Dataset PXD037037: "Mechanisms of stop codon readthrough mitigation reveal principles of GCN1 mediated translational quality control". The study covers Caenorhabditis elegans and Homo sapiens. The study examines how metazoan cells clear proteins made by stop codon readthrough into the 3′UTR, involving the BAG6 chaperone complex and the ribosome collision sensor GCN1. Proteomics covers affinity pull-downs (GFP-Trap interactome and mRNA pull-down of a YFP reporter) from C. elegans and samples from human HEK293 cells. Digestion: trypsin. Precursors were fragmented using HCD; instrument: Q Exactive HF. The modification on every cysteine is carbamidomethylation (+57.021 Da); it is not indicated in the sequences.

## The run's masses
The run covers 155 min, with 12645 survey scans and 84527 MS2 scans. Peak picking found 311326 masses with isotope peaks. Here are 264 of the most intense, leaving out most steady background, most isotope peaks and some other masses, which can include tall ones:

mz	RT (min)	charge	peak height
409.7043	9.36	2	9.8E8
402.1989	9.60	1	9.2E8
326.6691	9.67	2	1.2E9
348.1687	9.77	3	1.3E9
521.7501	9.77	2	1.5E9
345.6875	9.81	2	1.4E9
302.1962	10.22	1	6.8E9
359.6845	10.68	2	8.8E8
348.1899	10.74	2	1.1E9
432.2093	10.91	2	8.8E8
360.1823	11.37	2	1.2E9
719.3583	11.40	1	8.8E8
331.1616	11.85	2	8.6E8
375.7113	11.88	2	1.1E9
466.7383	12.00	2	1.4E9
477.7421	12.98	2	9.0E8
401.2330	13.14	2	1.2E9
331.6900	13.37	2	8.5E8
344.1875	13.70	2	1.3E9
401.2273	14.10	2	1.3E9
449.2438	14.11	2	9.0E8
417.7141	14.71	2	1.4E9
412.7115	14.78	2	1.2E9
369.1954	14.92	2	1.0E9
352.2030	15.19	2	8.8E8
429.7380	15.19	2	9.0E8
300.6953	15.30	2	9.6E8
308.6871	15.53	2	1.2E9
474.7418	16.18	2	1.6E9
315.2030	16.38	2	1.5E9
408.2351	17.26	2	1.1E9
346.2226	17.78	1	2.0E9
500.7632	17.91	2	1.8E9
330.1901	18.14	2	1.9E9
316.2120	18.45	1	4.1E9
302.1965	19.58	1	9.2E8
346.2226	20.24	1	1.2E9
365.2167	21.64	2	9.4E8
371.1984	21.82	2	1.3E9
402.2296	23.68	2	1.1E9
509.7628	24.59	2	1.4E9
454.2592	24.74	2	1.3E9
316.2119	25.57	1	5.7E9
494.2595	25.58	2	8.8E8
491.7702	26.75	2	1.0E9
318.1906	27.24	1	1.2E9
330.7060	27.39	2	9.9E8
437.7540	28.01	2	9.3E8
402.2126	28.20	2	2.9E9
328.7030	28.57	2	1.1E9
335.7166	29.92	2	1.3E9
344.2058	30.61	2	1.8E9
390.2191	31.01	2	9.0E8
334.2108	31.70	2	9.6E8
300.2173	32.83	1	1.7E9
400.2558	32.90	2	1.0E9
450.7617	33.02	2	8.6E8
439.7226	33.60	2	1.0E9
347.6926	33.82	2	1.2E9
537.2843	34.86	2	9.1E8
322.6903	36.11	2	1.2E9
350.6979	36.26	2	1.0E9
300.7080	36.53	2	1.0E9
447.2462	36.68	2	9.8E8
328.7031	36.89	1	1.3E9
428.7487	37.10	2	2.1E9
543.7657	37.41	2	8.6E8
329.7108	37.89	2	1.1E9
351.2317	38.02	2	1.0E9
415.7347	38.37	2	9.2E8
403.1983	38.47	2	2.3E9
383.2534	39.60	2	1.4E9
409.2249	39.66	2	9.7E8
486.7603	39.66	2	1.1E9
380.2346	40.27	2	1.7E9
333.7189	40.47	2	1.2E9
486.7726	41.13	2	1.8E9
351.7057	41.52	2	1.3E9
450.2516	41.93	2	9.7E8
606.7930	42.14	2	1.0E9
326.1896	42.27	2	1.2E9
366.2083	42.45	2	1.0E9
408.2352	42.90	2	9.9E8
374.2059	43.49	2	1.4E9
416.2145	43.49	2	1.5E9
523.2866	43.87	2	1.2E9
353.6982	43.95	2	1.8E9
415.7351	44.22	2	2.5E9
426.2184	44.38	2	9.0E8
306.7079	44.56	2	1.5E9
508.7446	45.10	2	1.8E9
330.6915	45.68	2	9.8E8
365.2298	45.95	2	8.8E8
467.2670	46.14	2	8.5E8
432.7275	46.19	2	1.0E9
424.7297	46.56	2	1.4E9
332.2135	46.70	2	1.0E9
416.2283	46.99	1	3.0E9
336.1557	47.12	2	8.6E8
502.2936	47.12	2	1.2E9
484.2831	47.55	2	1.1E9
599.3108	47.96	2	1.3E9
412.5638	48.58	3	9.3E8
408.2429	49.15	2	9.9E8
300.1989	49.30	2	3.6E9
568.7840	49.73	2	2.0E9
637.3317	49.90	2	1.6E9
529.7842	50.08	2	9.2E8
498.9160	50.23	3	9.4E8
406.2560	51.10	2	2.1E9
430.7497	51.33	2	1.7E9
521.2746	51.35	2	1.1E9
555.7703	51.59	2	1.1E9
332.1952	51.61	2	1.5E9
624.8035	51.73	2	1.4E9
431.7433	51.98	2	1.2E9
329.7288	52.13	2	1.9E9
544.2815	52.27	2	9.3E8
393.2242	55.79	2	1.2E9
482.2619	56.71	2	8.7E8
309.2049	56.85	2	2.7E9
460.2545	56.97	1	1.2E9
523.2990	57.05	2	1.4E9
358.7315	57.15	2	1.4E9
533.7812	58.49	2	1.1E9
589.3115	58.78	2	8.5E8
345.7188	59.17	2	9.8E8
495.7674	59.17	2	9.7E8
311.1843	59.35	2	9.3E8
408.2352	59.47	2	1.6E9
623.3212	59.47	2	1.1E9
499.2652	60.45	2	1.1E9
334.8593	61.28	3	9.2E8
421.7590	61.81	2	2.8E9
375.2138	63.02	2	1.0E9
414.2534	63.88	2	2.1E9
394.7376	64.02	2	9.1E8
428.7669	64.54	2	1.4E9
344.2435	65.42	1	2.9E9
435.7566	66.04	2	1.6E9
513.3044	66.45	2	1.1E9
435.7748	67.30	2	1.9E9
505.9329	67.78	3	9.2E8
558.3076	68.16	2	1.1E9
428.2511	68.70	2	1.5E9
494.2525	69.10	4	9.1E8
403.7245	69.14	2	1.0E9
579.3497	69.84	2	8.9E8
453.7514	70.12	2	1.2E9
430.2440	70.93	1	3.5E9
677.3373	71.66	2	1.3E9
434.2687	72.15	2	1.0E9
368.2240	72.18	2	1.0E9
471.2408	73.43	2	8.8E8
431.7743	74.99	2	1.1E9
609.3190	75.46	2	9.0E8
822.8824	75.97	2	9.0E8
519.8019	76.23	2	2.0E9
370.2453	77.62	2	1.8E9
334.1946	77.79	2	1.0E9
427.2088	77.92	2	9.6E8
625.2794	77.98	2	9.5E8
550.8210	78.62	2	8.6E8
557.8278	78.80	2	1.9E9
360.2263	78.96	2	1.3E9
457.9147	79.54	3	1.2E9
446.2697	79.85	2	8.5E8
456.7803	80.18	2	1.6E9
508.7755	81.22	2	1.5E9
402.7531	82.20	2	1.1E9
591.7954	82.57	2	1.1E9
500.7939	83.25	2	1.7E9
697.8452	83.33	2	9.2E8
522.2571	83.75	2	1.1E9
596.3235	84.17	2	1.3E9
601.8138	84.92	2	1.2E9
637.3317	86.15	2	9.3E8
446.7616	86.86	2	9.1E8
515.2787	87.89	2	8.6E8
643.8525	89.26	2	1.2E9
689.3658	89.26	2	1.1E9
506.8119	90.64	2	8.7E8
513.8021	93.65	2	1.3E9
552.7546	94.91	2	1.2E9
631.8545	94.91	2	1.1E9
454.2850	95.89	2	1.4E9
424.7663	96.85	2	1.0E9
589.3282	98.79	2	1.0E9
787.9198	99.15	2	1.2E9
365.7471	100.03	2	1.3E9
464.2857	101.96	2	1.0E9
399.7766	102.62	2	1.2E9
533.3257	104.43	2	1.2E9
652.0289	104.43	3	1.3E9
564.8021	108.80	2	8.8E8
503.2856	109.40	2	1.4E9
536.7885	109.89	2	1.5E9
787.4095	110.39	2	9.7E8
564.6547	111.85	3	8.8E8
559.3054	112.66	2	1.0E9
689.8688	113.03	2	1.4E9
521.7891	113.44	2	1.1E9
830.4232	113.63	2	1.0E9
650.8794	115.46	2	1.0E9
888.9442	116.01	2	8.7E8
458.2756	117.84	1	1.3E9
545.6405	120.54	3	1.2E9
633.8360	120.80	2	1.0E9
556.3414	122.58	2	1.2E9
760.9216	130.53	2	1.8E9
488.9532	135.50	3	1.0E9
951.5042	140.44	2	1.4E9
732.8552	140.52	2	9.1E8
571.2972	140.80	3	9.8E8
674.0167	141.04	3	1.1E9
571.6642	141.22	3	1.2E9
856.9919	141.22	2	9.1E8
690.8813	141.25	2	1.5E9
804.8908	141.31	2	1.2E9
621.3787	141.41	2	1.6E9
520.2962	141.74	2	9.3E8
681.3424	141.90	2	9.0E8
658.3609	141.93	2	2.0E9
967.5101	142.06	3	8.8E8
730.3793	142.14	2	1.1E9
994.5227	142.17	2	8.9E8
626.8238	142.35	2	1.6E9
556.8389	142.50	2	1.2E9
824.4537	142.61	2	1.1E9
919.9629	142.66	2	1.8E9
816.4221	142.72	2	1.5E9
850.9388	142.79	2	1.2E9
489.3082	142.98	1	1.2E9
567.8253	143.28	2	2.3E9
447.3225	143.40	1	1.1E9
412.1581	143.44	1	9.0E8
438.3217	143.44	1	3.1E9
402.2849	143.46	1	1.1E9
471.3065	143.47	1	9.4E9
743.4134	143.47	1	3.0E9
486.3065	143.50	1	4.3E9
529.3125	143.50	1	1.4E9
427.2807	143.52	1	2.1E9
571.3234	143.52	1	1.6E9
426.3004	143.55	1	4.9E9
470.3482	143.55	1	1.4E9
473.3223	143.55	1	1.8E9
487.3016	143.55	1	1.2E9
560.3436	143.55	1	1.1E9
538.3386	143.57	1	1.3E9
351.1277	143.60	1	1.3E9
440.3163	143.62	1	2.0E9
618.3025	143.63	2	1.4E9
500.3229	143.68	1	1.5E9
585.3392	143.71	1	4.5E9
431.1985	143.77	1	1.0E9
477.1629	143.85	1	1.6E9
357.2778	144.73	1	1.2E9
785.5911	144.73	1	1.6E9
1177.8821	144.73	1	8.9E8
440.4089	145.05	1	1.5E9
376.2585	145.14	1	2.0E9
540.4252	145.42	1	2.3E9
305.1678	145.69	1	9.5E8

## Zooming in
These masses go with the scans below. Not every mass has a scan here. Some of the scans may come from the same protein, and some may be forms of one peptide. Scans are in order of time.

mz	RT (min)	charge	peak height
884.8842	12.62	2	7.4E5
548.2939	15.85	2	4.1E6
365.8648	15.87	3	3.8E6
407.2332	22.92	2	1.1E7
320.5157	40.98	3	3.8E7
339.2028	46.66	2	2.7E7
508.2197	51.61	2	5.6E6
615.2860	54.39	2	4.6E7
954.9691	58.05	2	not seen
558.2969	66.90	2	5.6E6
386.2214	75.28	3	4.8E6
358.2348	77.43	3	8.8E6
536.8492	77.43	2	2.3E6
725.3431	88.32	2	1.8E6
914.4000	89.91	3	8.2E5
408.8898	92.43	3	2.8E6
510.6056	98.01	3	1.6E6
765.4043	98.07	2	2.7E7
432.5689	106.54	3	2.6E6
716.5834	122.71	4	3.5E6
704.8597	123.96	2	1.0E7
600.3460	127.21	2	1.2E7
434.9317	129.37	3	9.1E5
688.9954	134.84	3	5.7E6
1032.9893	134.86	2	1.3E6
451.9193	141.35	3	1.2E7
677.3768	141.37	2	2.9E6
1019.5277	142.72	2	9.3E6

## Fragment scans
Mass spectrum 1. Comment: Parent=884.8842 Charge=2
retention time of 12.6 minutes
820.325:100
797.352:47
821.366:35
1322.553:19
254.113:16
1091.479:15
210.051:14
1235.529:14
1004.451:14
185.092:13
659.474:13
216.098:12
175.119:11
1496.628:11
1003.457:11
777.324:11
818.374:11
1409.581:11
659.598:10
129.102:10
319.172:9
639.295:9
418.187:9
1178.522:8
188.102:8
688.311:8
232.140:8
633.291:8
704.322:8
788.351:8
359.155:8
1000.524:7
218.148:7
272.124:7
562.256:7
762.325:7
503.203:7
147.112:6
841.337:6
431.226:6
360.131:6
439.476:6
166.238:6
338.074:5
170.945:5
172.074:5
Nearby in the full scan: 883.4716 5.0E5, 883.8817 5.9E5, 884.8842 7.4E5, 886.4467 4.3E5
Ions assigned:
- y1 +R, 175.119
- y2 +G, 232.140
- y3 +S, 319.172
- y5 +NE, 562.256
- y6 +A, 633.291
- y7 +A, 704.322
- y8 +N, 818.374
- y10 +GQ(deam), 1004.451
- y11 +S, 1091.479
- y12 +S, 1178.522
- y13 +G, 1235.529
- y14 +S, 1322.553
- y15 +S, 1409.581
- y16 +S, 1496.628
- y17++ +P, 797.352
- b3 +SSP, 272.124
- b4 +S, 359.155
- y17-H2O++, 788.351
- b3-H2O, 254.113
- internal-SP, 185.092
Leading candidate: SSPSSSGSSGQ(deam)NAANESGR at M+1 - moderate or SSPSSSGSSGQN(deam)AANESGR at M+1 - very weak
Source protein: Leucine-rich repeat-containing protein egg-6 (egg-6, P90920)

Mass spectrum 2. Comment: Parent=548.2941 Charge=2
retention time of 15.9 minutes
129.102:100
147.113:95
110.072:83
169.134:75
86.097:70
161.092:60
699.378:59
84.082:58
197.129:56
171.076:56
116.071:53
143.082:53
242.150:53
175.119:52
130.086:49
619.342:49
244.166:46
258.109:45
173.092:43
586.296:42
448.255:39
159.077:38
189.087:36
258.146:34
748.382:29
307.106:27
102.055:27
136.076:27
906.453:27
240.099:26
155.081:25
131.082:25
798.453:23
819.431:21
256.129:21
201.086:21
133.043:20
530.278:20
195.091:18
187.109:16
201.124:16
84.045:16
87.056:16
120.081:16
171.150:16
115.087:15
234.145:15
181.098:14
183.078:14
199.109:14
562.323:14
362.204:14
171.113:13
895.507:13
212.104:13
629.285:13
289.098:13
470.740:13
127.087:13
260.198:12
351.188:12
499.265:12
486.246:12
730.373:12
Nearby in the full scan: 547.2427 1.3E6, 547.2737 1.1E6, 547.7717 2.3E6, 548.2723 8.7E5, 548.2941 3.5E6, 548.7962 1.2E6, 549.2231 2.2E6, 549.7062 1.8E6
Ions assigned:
- y1 +K, 147.113
- y2 +S, 234.145
- y3 +Q, 362.204
- y4 +H, 499.265
- y5 +S, 586.296
- y6 +I, 699.378
- y7 +V, 798.453
- y8 +P, 895.507
- y8++, 448.255
- b2 +EA, 201.086
- y1-H2O, 129.102
- y1-NH3, 130.086
- b2-H2O, 183.078
- a1, 102.055
- a2, 173.092
- imm E-H2O, 84.045
- imm K-NH3, 84.082
- imm L/I, 86.097
- imm H, 110.072
Leading candidate: EAPVISHQSK - very strong
Source protein: Transmembrane protein (CELE_F25H5.2, O17834)

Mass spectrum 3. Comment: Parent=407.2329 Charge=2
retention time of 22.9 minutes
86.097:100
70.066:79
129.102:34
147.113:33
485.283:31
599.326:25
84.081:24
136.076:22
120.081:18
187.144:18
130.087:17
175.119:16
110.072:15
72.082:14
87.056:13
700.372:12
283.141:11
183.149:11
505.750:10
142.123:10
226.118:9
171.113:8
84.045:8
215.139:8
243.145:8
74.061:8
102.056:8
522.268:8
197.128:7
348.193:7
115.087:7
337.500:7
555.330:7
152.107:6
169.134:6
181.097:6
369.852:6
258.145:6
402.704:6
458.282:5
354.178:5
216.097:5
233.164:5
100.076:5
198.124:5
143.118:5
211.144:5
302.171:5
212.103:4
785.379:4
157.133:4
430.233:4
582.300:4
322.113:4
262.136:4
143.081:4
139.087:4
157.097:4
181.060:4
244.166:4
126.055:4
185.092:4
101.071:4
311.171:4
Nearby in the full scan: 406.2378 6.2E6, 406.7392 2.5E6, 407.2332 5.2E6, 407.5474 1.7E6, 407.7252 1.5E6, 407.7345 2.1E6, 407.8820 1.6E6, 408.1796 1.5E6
Ions assigned:
- y1 +R, 175.119
- y4 +PNV, 485.283
- y4++, 243.145
- y5 +N, 599.326
- y6 +T, 700.372
- b2 +LT, 215.139
- y5-NH3, 582.300
- b2-H2O, 197.128
- b3-H2O, 311.171
- b5-H2O, 522.268
- a2, 187.144
- internal-NP, 212.103
- internal-TN, 216.097
- imm P, 70.066
- imm V, 72.082
- imm T, 74.061
- imm L/I, 86.097
- imm N, 87.056
Leading candidate: LTNPNVR - moderate
Source protein: Mitochondrial Ribosomal Protein, Large (mrpl-53, Q7YX52), if the peptide is right

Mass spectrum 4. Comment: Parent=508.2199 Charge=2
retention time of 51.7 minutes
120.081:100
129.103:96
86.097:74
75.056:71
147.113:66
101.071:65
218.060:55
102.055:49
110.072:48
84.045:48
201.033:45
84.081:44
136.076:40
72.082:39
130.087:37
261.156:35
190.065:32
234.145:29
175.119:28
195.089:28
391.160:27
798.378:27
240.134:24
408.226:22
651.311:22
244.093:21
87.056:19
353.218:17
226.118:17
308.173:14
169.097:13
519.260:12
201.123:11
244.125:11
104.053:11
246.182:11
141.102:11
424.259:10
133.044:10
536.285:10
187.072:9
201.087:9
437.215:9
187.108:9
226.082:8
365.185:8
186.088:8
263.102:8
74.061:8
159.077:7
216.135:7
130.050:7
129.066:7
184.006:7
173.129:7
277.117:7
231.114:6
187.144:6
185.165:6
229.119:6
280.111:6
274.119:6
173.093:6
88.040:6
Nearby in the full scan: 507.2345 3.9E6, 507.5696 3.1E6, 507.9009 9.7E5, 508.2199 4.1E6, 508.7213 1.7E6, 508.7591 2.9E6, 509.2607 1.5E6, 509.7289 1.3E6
Ions assigned:
- y1 +K, 147.113
- y2 +N, 261.156
- y3 +F, 408.226
- y4 +Q, 536.285
- y5 +D, 651.311
- y6 +F, 798.378
- b2 +GC, 218.060
- y1-H2O, 129.103
- y1-NH3, 130.087
- y4-NH3, 519.260
- a2, 190.065
- internal-FDQ, 391.160
- imm Q-NH3, 84.045
- imm K-NH3, 84.081
- imm N, 87.056
- imm D, 88.040
- imm Q, 101.071
- imm F, 120.081
- imm C(cam), 133.044
Leading candidate: GCFDQFNK - very strong
Source protein: Uncharacterized protein F52C9.3 (F52C9.3, Q10123)

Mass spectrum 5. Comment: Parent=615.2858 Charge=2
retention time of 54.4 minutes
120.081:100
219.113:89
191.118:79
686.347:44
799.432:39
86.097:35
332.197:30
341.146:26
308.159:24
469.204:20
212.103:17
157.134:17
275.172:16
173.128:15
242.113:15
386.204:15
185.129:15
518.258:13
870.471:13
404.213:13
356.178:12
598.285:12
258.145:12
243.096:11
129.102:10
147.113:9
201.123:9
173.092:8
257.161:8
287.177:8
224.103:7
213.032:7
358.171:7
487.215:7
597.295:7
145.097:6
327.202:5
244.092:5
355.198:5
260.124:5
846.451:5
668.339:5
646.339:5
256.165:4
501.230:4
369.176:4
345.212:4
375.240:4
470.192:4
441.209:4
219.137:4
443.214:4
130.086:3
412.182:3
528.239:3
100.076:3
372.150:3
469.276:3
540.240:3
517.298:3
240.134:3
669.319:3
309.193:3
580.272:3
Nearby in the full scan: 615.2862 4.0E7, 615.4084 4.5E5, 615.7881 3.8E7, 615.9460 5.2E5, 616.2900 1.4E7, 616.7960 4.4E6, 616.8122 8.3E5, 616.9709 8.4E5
Ions assigned: none made
Leading candidate: none found

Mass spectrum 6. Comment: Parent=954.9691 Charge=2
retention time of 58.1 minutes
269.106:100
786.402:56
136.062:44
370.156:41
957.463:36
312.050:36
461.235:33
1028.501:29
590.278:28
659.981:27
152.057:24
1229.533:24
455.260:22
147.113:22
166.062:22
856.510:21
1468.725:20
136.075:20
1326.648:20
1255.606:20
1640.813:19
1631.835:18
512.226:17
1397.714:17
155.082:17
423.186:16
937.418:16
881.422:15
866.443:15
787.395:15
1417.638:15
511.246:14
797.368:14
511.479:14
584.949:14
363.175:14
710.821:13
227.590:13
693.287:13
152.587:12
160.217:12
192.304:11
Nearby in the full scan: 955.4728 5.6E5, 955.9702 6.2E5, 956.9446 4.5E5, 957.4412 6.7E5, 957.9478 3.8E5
Ions assigned:
- y1 +K, 147.113
- y4 +GQE, 461.235
- y5 +E, 590.278
- y7 +PV, 786.402
- y9 +GN, 957.463
- y10 +A, 1028.501
- y12 +NL, 1255.606
- y13 +A, 1326.648
- y14 +A, 1397.714
- y15 +A, 1468.725
- y17 +TA, 1640.813
- b2 +MH, 269.106
- b3 +T, 370.156
- b5 +AA, 512.226
- b9, 881.422
- b4-H2O, 423.186
Leading candidate: MHTAAAANLAGNPVEGQEK - very strong
Source protein: Leucine-rich repeat-containing protein egg-6 (egg-6, P90920)

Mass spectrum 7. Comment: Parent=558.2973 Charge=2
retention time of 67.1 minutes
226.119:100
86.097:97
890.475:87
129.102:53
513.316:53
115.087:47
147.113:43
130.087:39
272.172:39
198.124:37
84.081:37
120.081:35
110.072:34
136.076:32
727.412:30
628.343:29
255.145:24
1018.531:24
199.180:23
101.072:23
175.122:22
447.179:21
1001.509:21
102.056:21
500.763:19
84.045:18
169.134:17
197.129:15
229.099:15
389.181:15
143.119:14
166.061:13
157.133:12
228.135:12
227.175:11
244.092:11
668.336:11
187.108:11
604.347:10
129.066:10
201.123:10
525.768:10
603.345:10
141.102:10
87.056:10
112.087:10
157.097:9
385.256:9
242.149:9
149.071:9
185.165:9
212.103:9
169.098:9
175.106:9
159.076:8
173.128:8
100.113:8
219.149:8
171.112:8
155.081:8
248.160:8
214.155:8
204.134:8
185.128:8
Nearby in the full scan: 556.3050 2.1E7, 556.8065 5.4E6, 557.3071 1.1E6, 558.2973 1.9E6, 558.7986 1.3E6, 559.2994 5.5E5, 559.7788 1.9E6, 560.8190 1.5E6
Ions assigned:
- y1 +R, 175.122
- y2 +P, 272.172
- y3 +I, 385.256
- y4 +Q, 513.316
- y5 +D, 628.343
- y6 +V, 727.412
- y7 +Y, 890.475
- y8 +Q, 1018.531
- b2 +PQ, 226.119
- b3 +Y, 389.181
- y2-NH3, 255.145
- y8-NH3, 1001.509
- y8-H2O++, 500.763
- a2, 198.124
- internal-QI-CO, 214.155
- internal-QI, 242.149
- internal-DQ, 244.092
- imm Q-NH3, 84.045
- imm L/I, 86.097
- imm Q, 101.072
- imm R-NH3, 112.087
- imm Y, 136.076
Leading candidate: PQYVDQIPR - very strong
Source protein: ABC transporter, class E (abce-1, Q9U2K8)

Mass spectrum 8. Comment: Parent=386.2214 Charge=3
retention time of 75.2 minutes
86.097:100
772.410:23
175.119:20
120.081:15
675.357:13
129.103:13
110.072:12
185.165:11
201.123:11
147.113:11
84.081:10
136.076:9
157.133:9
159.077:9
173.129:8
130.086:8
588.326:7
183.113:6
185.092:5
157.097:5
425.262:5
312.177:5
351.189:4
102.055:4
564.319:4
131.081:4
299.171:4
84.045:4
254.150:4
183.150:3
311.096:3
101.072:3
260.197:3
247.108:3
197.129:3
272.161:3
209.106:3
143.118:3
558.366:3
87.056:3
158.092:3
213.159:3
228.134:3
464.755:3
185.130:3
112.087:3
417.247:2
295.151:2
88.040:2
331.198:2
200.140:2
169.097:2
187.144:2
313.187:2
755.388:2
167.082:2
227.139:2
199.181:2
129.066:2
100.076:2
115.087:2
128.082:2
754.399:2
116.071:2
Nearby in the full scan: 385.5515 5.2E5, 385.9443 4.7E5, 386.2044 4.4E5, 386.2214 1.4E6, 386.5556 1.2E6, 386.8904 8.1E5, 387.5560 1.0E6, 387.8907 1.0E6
Ions assigned:
- y1 +R, 175.119
- y2 +H, 312.177
- y3 +I, 425.262
- y4 +Y, 588.326
- y5 +S, 675.357
- y6 +P, 772.410
- b2 +IS, 201.123
- b3 +A, 272.161
- y1-NH3, 158.092
- y2-NH3, 295.151
- y6-H2O, 754.399
- y6-NH3, 755.388
- b2-H2O, 183.113
- b3-H2O, 254.150
- a2, 173.129
- internal-SA-CO, 131.081
- internal-PS-CO, 157.097
- internal-AL-CO, 157.133
- internal-SA, 159.077
- internal-PS-H2O, 167.082
- internal-PS, 185.092
- internal-AL, 185.130
- imm L/I, 86.097
- imm H, 110.072
- imm R-NH3, 112.087
- imm Y, 136.076
Leading candidate: ISALPSYIHR - very strong
Source protein: Uncharacterized protein F52C9.3 (F52C9.3, Q10123)

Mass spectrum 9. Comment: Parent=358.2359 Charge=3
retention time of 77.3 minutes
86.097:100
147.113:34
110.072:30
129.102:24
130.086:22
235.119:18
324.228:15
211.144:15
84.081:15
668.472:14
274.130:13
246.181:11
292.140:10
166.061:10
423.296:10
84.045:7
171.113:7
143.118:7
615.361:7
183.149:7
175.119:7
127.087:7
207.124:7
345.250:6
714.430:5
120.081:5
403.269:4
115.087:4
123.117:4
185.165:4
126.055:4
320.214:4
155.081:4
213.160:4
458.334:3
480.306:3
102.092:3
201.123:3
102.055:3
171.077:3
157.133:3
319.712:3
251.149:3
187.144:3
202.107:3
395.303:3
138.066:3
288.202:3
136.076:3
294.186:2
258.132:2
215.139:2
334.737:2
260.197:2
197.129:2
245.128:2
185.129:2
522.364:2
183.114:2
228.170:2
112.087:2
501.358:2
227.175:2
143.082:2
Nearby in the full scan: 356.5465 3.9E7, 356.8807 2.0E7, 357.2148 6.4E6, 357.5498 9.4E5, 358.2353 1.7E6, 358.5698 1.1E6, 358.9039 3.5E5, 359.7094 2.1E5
Ions assigned:
- y1 +K, 147.113
- y2 +V, 246.181
- y3 +V, 345.250
- y4 +I, 458.334
- y6 +PL, 668.472
- y6++, 334.737
- y7++ +H, 403.269
- y9++ +GP, 480.306
- b2 +LG, 171.113
- b6, 615.361
- y1-H2O, 129.102
- y1-NH3, 130.086
- y2-H2O, 228.170
- a2, 143.118
- internal-GP-CO, 127.087
- internal-GP, 155.081
- internal-PL-CO, 183.149
- internal-IV-CO, 185.165
- internal-PH-CO, 207.124
- internal-PL, 211.144
- internal-IV, 213.160
- internal-LI, 227.175
- internal-PH, 235.119
- internal-GPH, 292.140
- internal-PLI, 324.228
- internal-PLIV, 423.296
- internal-PLIVV, 522.364
- imm K-NH3, 84.081
- imm L/I, 86.097
- imm H, 110.072
Leading candidate: LGPHPLIVVK - very strong
Source protein: PHB domain-containing protein (CELE_T01C8.2, Q22065)

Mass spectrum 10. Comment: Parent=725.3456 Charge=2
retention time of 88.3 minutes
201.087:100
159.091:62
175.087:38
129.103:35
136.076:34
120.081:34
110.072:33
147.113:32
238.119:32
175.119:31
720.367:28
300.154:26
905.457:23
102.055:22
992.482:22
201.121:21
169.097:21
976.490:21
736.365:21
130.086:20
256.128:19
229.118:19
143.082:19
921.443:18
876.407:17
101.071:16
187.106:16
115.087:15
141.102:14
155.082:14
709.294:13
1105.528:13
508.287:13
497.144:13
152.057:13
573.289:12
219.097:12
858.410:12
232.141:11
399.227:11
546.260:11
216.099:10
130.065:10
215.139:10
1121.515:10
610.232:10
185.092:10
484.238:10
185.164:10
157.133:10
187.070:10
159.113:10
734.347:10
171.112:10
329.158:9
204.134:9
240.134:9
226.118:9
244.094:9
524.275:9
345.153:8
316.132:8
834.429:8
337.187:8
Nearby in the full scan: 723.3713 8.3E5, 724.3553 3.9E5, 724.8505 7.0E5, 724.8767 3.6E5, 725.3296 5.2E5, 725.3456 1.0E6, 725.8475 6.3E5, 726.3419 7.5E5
Ions assigned:
- y1 +R, 175.119
- y2 +G, 232.141
- y4 +YL, 508.287
- y6 +PD, 720.367
- y8 +GQ, 905.457
- y9 +A, 976.490
- y10 +E, 1105.528
- b2 +AA, 143.082
- b3 +W(ox), 345.153
- a2, 115.087
- internal-PDYLG, 546.260
- imm Q, 101.071
- imm E, 102.055
- imm Y, 136.076
- imm W, 159.091
Leading candidate: AAW(ox)EAGQPDYLGR - weak or AAWEAGQP(ox)DYLGR - very weak
Source protein: Glycogenin-1 (gyg-1, H2KYQ5), if the peptide is right

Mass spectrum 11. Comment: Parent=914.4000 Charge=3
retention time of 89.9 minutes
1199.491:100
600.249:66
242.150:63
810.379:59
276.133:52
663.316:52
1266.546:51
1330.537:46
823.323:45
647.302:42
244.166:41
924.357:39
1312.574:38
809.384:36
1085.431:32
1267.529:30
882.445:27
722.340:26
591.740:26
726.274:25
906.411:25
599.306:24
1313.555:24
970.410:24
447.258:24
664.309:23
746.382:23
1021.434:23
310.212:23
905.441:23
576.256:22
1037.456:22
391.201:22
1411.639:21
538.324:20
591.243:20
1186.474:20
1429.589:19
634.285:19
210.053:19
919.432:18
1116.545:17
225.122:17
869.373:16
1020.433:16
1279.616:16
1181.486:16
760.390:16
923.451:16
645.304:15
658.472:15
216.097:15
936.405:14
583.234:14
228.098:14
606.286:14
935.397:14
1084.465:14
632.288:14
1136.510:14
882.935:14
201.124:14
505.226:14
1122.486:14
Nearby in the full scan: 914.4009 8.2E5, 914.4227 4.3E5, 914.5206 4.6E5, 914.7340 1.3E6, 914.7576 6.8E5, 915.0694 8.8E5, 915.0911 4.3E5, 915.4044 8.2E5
Ions assigned:
- y2 +PK, 244.166
- y3 +M(ox), 391.201
- y5 +SQ, 606.286
- y6 +G, 663.316
- y7 +F, 810.379
- y8 +C, 970.410
- y9 +D, 1085.431
- y10 +T, 1186.474
- y12 +GS, 1330.537
- y13 +V, 1429.589
- b2 +FQ, 276.133
- b7, 869.373
- b9 +SQ, 1084.465
- b10 +D, 1199.491
- b10++, 600.249
- b11 +I, 1312.574
- b12 +V, 1411.639
- y6-H2O, 645.304
- y7-CH4SO, 746.382
- y8-CH4SO, 906.411
- y9-CH4SO, 1021.434
- y10-CH4SO, 1122.486
- b10-H2O, 1181.486
- b10-H2O++, 591.243
- b10-NH3++, 591.740
- internal-SQ, 216.097
Leading candidate: FQTPHEESQDIVGSTDCFGSQM(ox)PK - very strong
Source protein: Glycogenin-1 (gyg-1, H2KYQ5)

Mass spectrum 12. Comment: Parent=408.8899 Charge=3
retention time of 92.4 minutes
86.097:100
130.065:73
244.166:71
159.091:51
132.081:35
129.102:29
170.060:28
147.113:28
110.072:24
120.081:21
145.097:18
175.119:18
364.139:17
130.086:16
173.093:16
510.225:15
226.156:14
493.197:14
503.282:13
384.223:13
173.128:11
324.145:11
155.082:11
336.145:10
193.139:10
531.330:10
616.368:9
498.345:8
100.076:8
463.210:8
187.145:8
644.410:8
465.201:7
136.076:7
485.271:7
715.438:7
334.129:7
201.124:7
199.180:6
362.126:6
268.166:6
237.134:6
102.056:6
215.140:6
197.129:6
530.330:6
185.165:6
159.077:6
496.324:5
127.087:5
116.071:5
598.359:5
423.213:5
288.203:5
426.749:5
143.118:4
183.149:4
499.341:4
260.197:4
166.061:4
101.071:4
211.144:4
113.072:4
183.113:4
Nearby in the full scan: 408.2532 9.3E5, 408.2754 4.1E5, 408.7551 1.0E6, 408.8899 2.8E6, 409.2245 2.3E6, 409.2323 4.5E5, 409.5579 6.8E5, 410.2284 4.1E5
Ions assigned:
- y1 +K, 147.113
- y2 +P, 244.166
- y5 +TGT, 503.282
- y6 +L, 616.368
- y7 +V, 715.438
- y8++ +H, 426.749
- b3 +WWH, 510.225
- y1-H2O, 129.102
- y1-NH3, 130.086
- y2-H2O, 226.156
- y4-H2O, 384.223
- y5-H2O, 485.271
- y6-H2O, 598.359
- internal-TG, 159.077
- internal-LT-CO, 187.145
- internal-LT-H2O, 197.129
- internal-LT, 215.140
- internal-HV, 237.134
- internal-WH, 324.145
- internal-WHV, 423.213
- imm L/I, 86.097
- imm H, 110.072
- imm W, 159.091
Leading candidate: WWHVLTGTPK - very strong
Source protein: Uncharacterized protein F52C9.3 (F52C9.3, Q10123)

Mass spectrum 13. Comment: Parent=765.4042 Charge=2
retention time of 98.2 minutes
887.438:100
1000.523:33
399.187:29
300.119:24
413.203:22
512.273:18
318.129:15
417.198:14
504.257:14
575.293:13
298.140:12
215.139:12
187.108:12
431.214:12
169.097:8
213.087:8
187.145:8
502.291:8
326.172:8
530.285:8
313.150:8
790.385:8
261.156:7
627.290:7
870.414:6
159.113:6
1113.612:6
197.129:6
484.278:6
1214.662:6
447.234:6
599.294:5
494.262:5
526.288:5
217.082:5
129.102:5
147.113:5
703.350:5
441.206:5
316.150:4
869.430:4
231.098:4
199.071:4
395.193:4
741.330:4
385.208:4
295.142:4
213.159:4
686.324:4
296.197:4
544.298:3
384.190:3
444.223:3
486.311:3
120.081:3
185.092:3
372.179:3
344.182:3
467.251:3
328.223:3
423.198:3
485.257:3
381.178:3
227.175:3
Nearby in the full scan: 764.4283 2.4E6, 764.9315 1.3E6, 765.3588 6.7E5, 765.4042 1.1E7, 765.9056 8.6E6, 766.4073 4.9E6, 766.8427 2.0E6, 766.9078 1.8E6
Ions assigned:
- y1 +K, 147.113
- y2 +N, 261.156
- y3 +W, 447.234
- y4 +G, 504.257
- y5 +A, 575.293
- y6 +Q, 703.350
- y7 +S, 790.385
- y8 +P, 887.438
- y8++, 444.223
- y9 +I, 1000.523
- y10 +I, 1113.612
- y11 +T, 1214.662
- b2 +VS, 187.108
- b3 +E, 316.150
- b4 +T, 417.198
- b5 +I, 530.285
- y1-H2O, 129.102
- y6-NH3, 686.324
- y8-H2O, 869.430
- y8-NH3, 870.414
- b2-H2O, 169.097
- b3-H2O, 298.140
- b4-H2O, 399.187
- b5-H2O, 512.273
- a2, 159.113
- a5, 502.291
- internal-PS, 185.092
- internal-TI-CO, 187.145
- internal-TI-H2O, 197.129
- internal-SE-H2O, 199.071
- internal-ET-H2O, 213.087
- internal-TI, 215.139
- internal-SE, 217.082
- internal-II, 227.175
- internal-ET, 231.098
- internal-PSQ-H2O, 295.142
- internal-SET-H2O, 300.119
- internal-PSQ, 313.150
- internal-SET, 318.129
- internal-ETI-H2O, 326.172
- internal-TII, 328.223
- internal-ETI, 344.182
- internal-PSQA, 384.190
- internal-SETI, 431.214
- internal-PSQAGW, 627.290
Leading candidate: VSETIIPSQAGWNK - very strong
Source protein: Protein unc-87 (unc-87, P37806)

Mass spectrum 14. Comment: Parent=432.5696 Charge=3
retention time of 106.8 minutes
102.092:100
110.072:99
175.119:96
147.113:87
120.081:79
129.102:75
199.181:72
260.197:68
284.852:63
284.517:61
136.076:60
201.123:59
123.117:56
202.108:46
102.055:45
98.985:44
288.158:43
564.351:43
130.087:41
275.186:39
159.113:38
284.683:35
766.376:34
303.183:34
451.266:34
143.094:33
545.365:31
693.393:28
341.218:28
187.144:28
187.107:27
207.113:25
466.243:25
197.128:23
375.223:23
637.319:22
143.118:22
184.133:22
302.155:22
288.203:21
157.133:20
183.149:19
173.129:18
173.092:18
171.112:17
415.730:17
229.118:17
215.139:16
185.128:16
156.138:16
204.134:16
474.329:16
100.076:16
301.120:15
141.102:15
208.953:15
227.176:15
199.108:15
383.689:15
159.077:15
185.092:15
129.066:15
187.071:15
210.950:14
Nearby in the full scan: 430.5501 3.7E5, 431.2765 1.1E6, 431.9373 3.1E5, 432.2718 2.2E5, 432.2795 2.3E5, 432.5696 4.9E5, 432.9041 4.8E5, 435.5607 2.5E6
Ions assigned:
- y1 +R, 175.119
- y2 +L, 288.203
- y5 +YLE, 693.393
- b3 +VLQ, 341.218
- b6 +DFY, 766.376
- imm E, 102.055
- imm F, 120.081
- imm Y, 136.076
Leading candidate: VLQDFYLELR - moderate
Source protein: DNA helicase MCM8 (MCM8, Q9UJA3, Homo sapiens), if the peptide is right

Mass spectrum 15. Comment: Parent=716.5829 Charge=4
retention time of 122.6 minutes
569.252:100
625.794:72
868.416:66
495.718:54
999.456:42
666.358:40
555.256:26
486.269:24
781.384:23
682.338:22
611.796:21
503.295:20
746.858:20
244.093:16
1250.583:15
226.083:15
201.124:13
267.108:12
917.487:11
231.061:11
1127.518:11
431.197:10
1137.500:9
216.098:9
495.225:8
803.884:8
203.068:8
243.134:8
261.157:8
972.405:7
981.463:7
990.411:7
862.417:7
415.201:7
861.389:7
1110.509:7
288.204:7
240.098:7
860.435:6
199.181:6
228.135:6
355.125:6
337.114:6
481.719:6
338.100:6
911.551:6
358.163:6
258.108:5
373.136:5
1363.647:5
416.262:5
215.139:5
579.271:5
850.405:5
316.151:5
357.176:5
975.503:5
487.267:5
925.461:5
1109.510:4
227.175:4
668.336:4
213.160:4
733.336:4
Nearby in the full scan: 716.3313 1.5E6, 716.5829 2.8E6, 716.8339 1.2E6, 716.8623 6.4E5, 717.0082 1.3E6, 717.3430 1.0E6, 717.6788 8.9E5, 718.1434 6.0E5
Ions assigned:
- y2 +IR, 288.204
- y3 +Q, 416.262
- y4 +S, 503.295
- y5 +Y, 666.358
- y6 +D, 781.384
- y7 +S, 868.416
- y8 +M, 999.456
- y9 +Q, 1127.518
- b2 +HE, 267.108
- b4 +LD, 495.225
- b6 +TH, 733.336
- b8 +GA, 861.389
- b8++, 431.197
- b9++ +E, 495.718
- b10 +F, 1137.500
- b10++, 569.252
- b11 +L, 1250.583
- b11++, 625.794
- b12++ +I, 682.338
- b13++ +E, 746.858
- b14++ +N, 803.884
- b15+++ +E, 579.271
- y4-NH3, 486.269
- y7-H2O, 850.405
- y9-H2O, 1109.510
- y9-H2O++, 555.256
- b6-H2O++, 358.163
- internal-LI-CO, 199.181
- internal-SD, 203.068
- internal-EL-CO, 215.139
- internal-SQ, 216.098
- internal-EN-H2O, 226.083
- internal-LI, 227.175
- internal-EQ-H2O, 240.098
- internal-EL, 243.134
- internal-EN, 244.093
- internal-EQ, 258.108
- internal-ENE-H2O, 355.125
- internal-IEN, 357.176
- internal-ENE, 373.136
- y9-H2O isotope, 1110.509
Leading candidate: HELDTHGAEFLIENEQMSDYSQIR at M+1 - very strong
Source protein: Uncharacterized protein F52C9.3 (F52C9.3, Q10123)

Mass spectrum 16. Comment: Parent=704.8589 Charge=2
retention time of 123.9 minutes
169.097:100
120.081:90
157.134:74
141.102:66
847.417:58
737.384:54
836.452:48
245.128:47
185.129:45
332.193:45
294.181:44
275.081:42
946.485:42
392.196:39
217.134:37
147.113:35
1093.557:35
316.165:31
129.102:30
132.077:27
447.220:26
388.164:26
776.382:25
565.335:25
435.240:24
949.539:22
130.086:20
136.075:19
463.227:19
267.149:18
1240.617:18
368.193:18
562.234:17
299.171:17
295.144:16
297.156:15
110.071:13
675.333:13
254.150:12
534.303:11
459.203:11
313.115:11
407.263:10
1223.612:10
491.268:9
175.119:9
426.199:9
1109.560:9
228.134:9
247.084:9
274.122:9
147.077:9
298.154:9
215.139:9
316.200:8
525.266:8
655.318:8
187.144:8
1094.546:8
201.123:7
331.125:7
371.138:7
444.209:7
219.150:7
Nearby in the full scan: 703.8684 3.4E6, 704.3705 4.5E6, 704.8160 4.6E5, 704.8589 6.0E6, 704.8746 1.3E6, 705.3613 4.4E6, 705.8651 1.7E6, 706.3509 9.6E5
Ions assigned:
- y1 +K, 147.113
- y3 +GQ, 332.193
- y4 +D, 447.220
- y6 +LD, 675.333
- y7 +T, 776.382
- y8 +A, 847.417
- y9 +V, 946.485
- y10 +F, 1093.557
- y11 +F, 1240.617
- b2 +AP, 169.097
- b3 +F, 316.165
- y1-H2O, 129.102
- y1-NH3, 130.086
- b3-H2O, 298.154
- a2, 141.102
- internal-TL-CO, 187.144
- internal-TL, 215.139
- internal-PF-CO, 217.134
- internal-PF, 245.128
- internal-FF-CO, 267.149
- internal-FF, 295.144
- internal-PFF, 392.196
- internal-PFFV, 491.268
- imm F, 120.081
Leading candidate: APFFVATLDDGQK - very strong
Source protein: Mitochondrial Ribosomal Protein, Large (mrpl-53, Q7YX52)

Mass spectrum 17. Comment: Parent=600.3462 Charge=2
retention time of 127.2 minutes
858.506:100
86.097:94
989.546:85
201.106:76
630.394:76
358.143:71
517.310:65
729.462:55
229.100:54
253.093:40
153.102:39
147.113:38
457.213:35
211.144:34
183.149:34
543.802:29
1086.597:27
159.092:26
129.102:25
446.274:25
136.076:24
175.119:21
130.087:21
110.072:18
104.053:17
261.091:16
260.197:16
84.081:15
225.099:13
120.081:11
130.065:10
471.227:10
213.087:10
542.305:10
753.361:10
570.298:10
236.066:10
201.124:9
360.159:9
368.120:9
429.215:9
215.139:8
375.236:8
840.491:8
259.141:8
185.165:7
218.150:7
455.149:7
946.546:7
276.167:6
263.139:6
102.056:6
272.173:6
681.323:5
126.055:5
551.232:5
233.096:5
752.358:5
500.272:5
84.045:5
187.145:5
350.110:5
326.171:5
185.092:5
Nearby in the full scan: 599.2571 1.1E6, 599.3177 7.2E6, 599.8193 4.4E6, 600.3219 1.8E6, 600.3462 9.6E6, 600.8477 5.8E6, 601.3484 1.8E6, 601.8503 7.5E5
Ions assigned:
- y1 +R, 175.119
- y2 +T, 276.167
- y3 +V, 375.236
- y4 +A, 446.274
- y5 +A, 517.310
- y6 +I, 630.394
- y7 +V, 729.462
- y8 +E, 858.506
- y9 +M, 989.546
- y10 +P, 1086.597
- y10++, 543.802
- b2 +IP, 211.144
- b4 +ME, 471.227
- b5 +V, 570.298
- y2-NH3, 259.141
- y8-H2O, 840.491
- a2, 183.149
- a5, 542.305
- internal-PM-CO, 201.106
- internal-VT, 201.124
- internal-PM, 229.100
- internal-ME-CO, 233.096
- internal-ME, 261.091
- internal-PME, 358.143
- internal-MEV, 360.159
- internal-PMEV, 457.213
- imm E-H2O, 84.045
- imm L/I, 86.097
- imm E, 102.056
- imm M, 104.053
Leading candidate: IPMEVIAAVTR - very strong
Source protein: Leucine-rich repeat-containing protein egg-6 (egg-6, P90920)
Another precursor seems to contribute: DHDSIIAWLK, 2+, precursor 599.32. Ions: y1 147.113, b2 253.093, y2 260.197, b3 368.120, b4 455.149, b6 681.323, b7 752.358

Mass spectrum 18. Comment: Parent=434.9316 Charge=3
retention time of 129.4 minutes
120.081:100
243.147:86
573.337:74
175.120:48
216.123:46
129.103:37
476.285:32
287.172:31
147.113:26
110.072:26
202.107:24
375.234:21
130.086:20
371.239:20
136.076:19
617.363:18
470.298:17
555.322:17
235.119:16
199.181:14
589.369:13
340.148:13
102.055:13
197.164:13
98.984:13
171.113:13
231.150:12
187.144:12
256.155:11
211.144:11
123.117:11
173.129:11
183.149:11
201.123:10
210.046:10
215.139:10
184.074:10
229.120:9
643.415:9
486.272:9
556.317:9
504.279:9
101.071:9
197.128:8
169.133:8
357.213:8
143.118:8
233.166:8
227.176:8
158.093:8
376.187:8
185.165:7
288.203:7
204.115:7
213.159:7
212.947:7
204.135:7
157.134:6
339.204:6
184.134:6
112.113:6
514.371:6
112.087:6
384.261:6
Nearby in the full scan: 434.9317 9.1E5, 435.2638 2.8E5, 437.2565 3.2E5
Ions assigned:
- y1 +R, 175.120
- y2 +I, 288.203
- y3 +S, 375.234
- y4 +T, 476.285
- y5 +P, 573.337
- y5++, 287.172
- b3 +KLD, 357.213
- b4 +I, 470.298
- b5 +F, 617.363
- y1-NH3, 158.093
- y5-H2O, 555.322
- y5-NH3, 556.317
- b3-H2O, 339.204
- a5, 589.369
- internal-DIF, 376.187
- imm R-NH3, 112.087
- imm F, 120.081
Leading candidate: KLDIFLPTSIR - very strong
Source protein: Uncharacterized protein F52C9.3 (F52C9.3, Q10123)

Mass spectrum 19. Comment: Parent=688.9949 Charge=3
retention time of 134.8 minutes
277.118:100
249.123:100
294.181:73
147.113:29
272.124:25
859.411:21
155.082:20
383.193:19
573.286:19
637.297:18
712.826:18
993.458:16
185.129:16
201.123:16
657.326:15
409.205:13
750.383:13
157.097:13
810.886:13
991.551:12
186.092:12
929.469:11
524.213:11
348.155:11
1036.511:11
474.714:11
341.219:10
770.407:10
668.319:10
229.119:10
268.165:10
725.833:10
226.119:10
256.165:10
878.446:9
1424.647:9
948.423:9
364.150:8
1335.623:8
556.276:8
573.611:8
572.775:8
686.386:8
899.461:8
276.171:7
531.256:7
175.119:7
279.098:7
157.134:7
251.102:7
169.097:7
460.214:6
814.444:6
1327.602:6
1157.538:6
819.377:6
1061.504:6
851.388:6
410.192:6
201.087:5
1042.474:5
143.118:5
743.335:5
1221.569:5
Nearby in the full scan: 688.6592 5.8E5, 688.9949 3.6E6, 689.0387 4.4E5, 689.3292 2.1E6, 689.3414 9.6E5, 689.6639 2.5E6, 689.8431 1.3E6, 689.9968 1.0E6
Ions assigned:
- y1 +K, 147.113
- y2 +F, 294.181
- y3 +D, 409.205
- y4 +F, 556.276
- y5 +T, 657.326
- y6 +I, 770.407
- y8 +HE, 1036.511
- y11 +GNQ, 1335.623
- y11++, 668.319
- y12++ +D, 725.833
- y14++ +GL, 810.886
- y15++ +P, 859.411
- b2 +FE, 277.118
- b3 +A, 348.155
- y2-H2O, 276.171
- a2, 249.123
- internal-PG, 155.082
- internal-AP, 169.097
- internal-EA, 201.087
- internal-LD-CO, 201.123
- internal-APG, 226.119
- internal-LD, 229.119
- internal-PGL, 268.165
- internal-TFD, 364.150
- internal-PGLD, 383.193
Leading candidate: FEAPGLDGNQHEITFDFK - very strong
Source protein: Fatty acid-binding protein homolog 4 (lbp-4, Q23092)
Another precursor seems to contribute: GVDLDQLLDM(ox)SR, 2+, precursor 689.34. Ions: b2 157.097, y1 175.119, b3 272.124, y4 524.213, y5 637.297, y6 750.383, y7 878.446

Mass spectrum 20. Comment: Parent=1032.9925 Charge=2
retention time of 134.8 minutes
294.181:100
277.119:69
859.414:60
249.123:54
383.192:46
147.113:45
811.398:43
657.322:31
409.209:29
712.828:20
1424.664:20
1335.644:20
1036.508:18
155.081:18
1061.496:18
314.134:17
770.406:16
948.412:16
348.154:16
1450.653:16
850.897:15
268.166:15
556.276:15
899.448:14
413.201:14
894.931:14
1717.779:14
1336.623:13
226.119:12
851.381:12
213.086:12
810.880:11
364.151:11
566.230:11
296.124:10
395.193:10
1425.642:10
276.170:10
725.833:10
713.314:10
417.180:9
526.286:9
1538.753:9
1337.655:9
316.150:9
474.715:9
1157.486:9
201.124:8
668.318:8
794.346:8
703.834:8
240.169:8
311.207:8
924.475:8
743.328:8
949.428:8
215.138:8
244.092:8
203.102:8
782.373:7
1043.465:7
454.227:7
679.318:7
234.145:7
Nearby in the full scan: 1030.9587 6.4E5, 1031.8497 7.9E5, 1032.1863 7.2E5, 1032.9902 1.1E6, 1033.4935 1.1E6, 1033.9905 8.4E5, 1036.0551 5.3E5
Same neutral mass as scan 19, at another charge and at about the same time. Shared peaks include scan 19's y5, y6, y8, y11, y11++, y12++, y14++ and y15++.
Ions assigned:
- y1 +K, 147.113
- y2 +F, 294.181
- y3 +D, 409.209
- y4 +F, 556.276
- y5 +T, 657.322
- y6 +I, 770.406
- y7 +E, 899.448
- y8 +H, 1036.508
- y11 +GNQ, 1335.644
- y11++, 668.318
- y12 +D, 1450.653
- y12++, 725.833
- y13++ +L, 782.373
- y14++ +G, 810.880
- y15++ +P, 859.414
- y16++ +A, 894.931
- b2 +FE, 277.119
- b3 +A, 348.154
- y2-H2O, 276.170
- y15-NH3++, 850.897
- a2, 249.123
- internal-PG, 155.081
- internal-IT, 215.138
- internal-APG, 226.119
- internal-PGL, 268.166
- internal-TFD, 364.151
- internal-PGLD, 383.192
Leading candidate: FEAPGLDGNQHEITFDFK - very strong
Source protein: Fatty acid-binding protein homolog 4 (lbp-4, Q23092)

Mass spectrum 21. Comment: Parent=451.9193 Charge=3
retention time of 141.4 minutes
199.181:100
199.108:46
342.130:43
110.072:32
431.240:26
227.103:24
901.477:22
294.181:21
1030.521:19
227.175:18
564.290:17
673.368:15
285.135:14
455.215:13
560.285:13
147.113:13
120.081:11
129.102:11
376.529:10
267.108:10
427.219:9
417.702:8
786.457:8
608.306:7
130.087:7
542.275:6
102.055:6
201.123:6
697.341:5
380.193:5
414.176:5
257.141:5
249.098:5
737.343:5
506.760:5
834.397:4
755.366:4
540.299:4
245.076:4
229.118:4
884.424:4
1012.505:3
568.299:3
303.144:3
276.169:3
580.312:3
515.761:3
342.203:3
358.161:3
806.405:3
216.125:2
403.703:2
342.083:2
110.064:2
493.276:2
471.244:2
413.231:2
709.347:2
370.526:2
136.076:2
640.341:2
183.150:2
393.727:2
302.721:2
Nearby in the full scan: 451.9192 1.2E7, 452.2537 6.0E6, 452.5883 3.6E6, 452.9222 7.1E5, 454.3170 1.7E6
Ions assigned:
- y1 +K, 147.113
- y2 +F, 294.181
- y3 +H, 431.240
- y3++, 216.125
- y4 +E, 560.285
- y5 +L, 673.368
- y6 +L, 786.457
- y6++, 393.727
- y7 +D, 901.477
- y8 +E, 1030.521
- y8++, 515.761
- y9++ +P, 564.290
- y9+++, 376.529
- b2 +LL, 227.175
- b5 +PED, 568.299
- y1-H2O, 129.102
- y1-NH3, 130.087
- y2-H2O, 276.169
- y3-H2O, 413.231
- y4-H2O, 542.275
- y8-H2O, 1012.505
- y8-H2O++, 506.760
- a2, 199.181
- a5, 540.299
- internal-PE-CO, 199.108
- internal-DL-CO, 201.123
- internal-PE, 227.103
- internal-DL, 229.118
- internal-ED, 245.076
- internal-EH-H2O, 249.098
- internal-HF-CO, 257.141
- internal-EH, 267.108
- internal-HF, 285.135
- internal-PED, 342.130
- internal-DLL, 342.203
- internal-EDL, 358.161
- internal-LEH, 380.193
- internal-EHF, 414.176
- internal-LPED, 455.215
- internal-EDLL, 471.244
- internal-LLEH, 493.276
- internal-PEDLLE, 697.341
- imm E, 102.055
- imm H, 110.072
- imm F, 120.081
Leading candidate: LLPEDLLEHFK - very strong
Source protein: Leucine-rich repeat-containing protein egg-6 (egg-6, P90920)

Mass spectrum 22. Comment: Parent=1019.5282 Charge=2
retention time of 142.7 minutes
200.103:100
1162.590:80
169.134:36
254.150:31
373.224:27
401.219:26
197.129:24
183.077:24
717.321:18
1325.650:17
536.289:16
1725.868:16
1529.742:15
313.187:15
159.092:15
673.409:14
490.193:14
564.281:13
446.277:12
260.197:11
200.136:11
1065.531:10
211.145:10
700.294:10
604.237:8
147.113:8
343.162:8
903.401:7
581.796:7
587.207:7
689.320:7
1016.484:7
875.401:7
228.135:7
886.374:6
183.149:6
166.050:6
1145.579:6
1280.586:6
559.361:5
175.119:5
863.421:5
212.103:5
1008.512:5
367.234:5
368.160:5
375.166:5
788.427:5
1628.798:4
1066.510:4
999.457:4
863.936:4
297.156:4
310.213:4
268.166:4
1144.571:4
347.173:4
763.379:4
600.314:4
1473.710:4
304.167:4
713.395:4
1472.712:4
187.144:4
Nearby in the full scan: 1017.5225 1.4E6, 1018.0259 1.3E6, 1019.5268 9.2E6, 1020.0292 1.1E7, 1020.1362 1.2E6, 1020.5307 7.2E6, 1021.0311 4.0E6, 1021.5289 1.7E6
Ions assigned:
- y1 +K, 147.113
- y2 +L, 260.197
- y3 +W, 446.277
- y4 +L, 559.361
- y5 +N, 673.409
- y6 +D, 788.427
- y8 +GY, 1008.512
- y9 +G, 1065.531
- y10 +P, 1162.590
- y10++, 581.796
- y11 +Y, 1325.650
- y12 +F, 1472.712
- y13 +G, 1529.742
- y14 +V, 1628.798
- y15 +P, 1725.868
- b2 +AQ, 200.103
- b3 +L, 313.187
- b7, 713.395
- y10-H2O, 1144.571
- y10-NH3, 1145.579
- b2-NH3, 183.077
- internal-PV-CO, 169.134
- internal-LP-CO, 183.149
- internal-PV, 197.129
- internal-LP, 211.145
- internal-PGG, 212.103
- internal-NL, 228.135
- internal-PVG, 254.150
- internal-VGF, 304.167
- internal-LPV, 310.213
- internal-DNL, 343.162
- internal-LPVG, 367.234
- internal-GFY, 368.160
- internal-YPGG, 375.166
- internal-PVGF, 401.219
- internal-PGGYD, 490.193
- internal-PVGFY, 564.281
- internal-PGGYDN, 604.237
- imm W, 159.092
- y12 isotope, 1473.710
Leading candidate: AQLPVGFYPGGYDNLWLK - very strong
Source protein: Uncharacterized protein F52C9.3 (F52C9.3, Q10123)

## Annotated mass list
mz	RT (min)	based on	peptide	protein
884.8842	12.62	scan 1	SSPSSSGSSGQ(deam)NAANESGR at M+1 (uncertain)	egg-6
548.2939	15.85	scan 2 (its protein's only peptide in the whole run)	EAPVISHQSK	Transmembrane protein (O17834) (rests on one peptide)
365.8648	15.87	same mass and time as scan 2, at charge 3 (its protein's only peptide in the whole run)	EAPVISHQSK	Transmembrane protein (O17834) (rests on one peptide)
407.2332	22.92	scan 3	LTNPNVR (uncertain)	mrpl-53, if the peptide is right
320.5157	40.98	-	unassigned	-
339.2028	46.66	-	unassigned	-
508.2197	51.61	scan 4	GCFDQFNK	F52C9.3
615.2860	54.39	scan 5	unassigned	-
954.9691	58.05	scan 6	MHTAAAANLAGNPVEGQEK	egg-6
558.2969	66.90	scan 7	PQYVDQIPR	abce-1
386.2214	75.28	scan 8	ISALPSYIHR	F52C9.3
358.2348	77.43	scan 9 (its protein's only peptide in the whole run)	LGPHPLIVVK	PHB domain-containing protein (Q22065) (rests on one peptide)
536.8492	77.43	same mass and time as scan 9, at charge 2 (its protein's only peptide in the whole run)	LGPHPLIVVK	PHB domain-containing protein (Q22065) (rests on one peptide)
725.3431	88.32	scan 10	AAW(ox)EAGQPDYLGR (uncertain)	gyg-1, if the peptide is right
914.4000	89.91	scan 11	FQTPHEESQDIVGSTDCFGSQM(ox)PK	gyg-1
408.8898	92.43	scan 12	WWHVLTGTPK	F52C9.3
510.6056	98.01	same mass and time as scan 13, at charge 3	VSETIIPSQAGWNK	unc-87
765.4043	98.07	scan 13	VSETIIPSQAGWNK	unc-87
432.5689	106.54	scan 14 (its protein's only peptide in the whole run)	VLQDFYLELR (uncertain)	MCM8, if the peptide is right (rests on one peptide)
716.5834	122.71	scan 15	HELDTHGAEFLIENEQMSDYSQIR at M+1	F52C9.3
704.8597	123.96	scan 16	APFFVATLDDGQK	mrpl-53
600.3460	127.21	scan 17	IPMEVIAAVTR	egg-6
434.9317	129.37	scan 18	KLDIFLPTSIR	F52C9.3
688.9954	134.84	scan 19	FEAPGLDGNQHEITFDFK	lbp-4
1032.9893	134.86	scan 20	FEAPGLDGNQHEITFDFK	lbp-4
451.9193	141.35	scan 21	LLPEDLLEHFK	egg-6
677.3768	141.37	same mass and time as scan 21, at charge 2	LLPEDLLEHFK	egg-6
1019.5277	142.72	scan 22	AQLPVGFYPGGYDNLWLK	F52C9.3

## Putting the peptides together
- Scans 1, 6, 17 and 21: 4 peptides of Leucine-rich repeat-containing protein egg-6 (egg-6, P90920). These scans cover residues 660-678, 762-772, 780-790 and 893-911 of its 961 residues.
- Scans 4, 8, 12, 15, 18 and 22: 6 peptides of Uncharacterized protein F52C9.3 (F52C9.3, Q10123). These scans cover residues 82-89, 151-168, 288-297, 319-342, 390-399 and 426-436 of its 439 residues.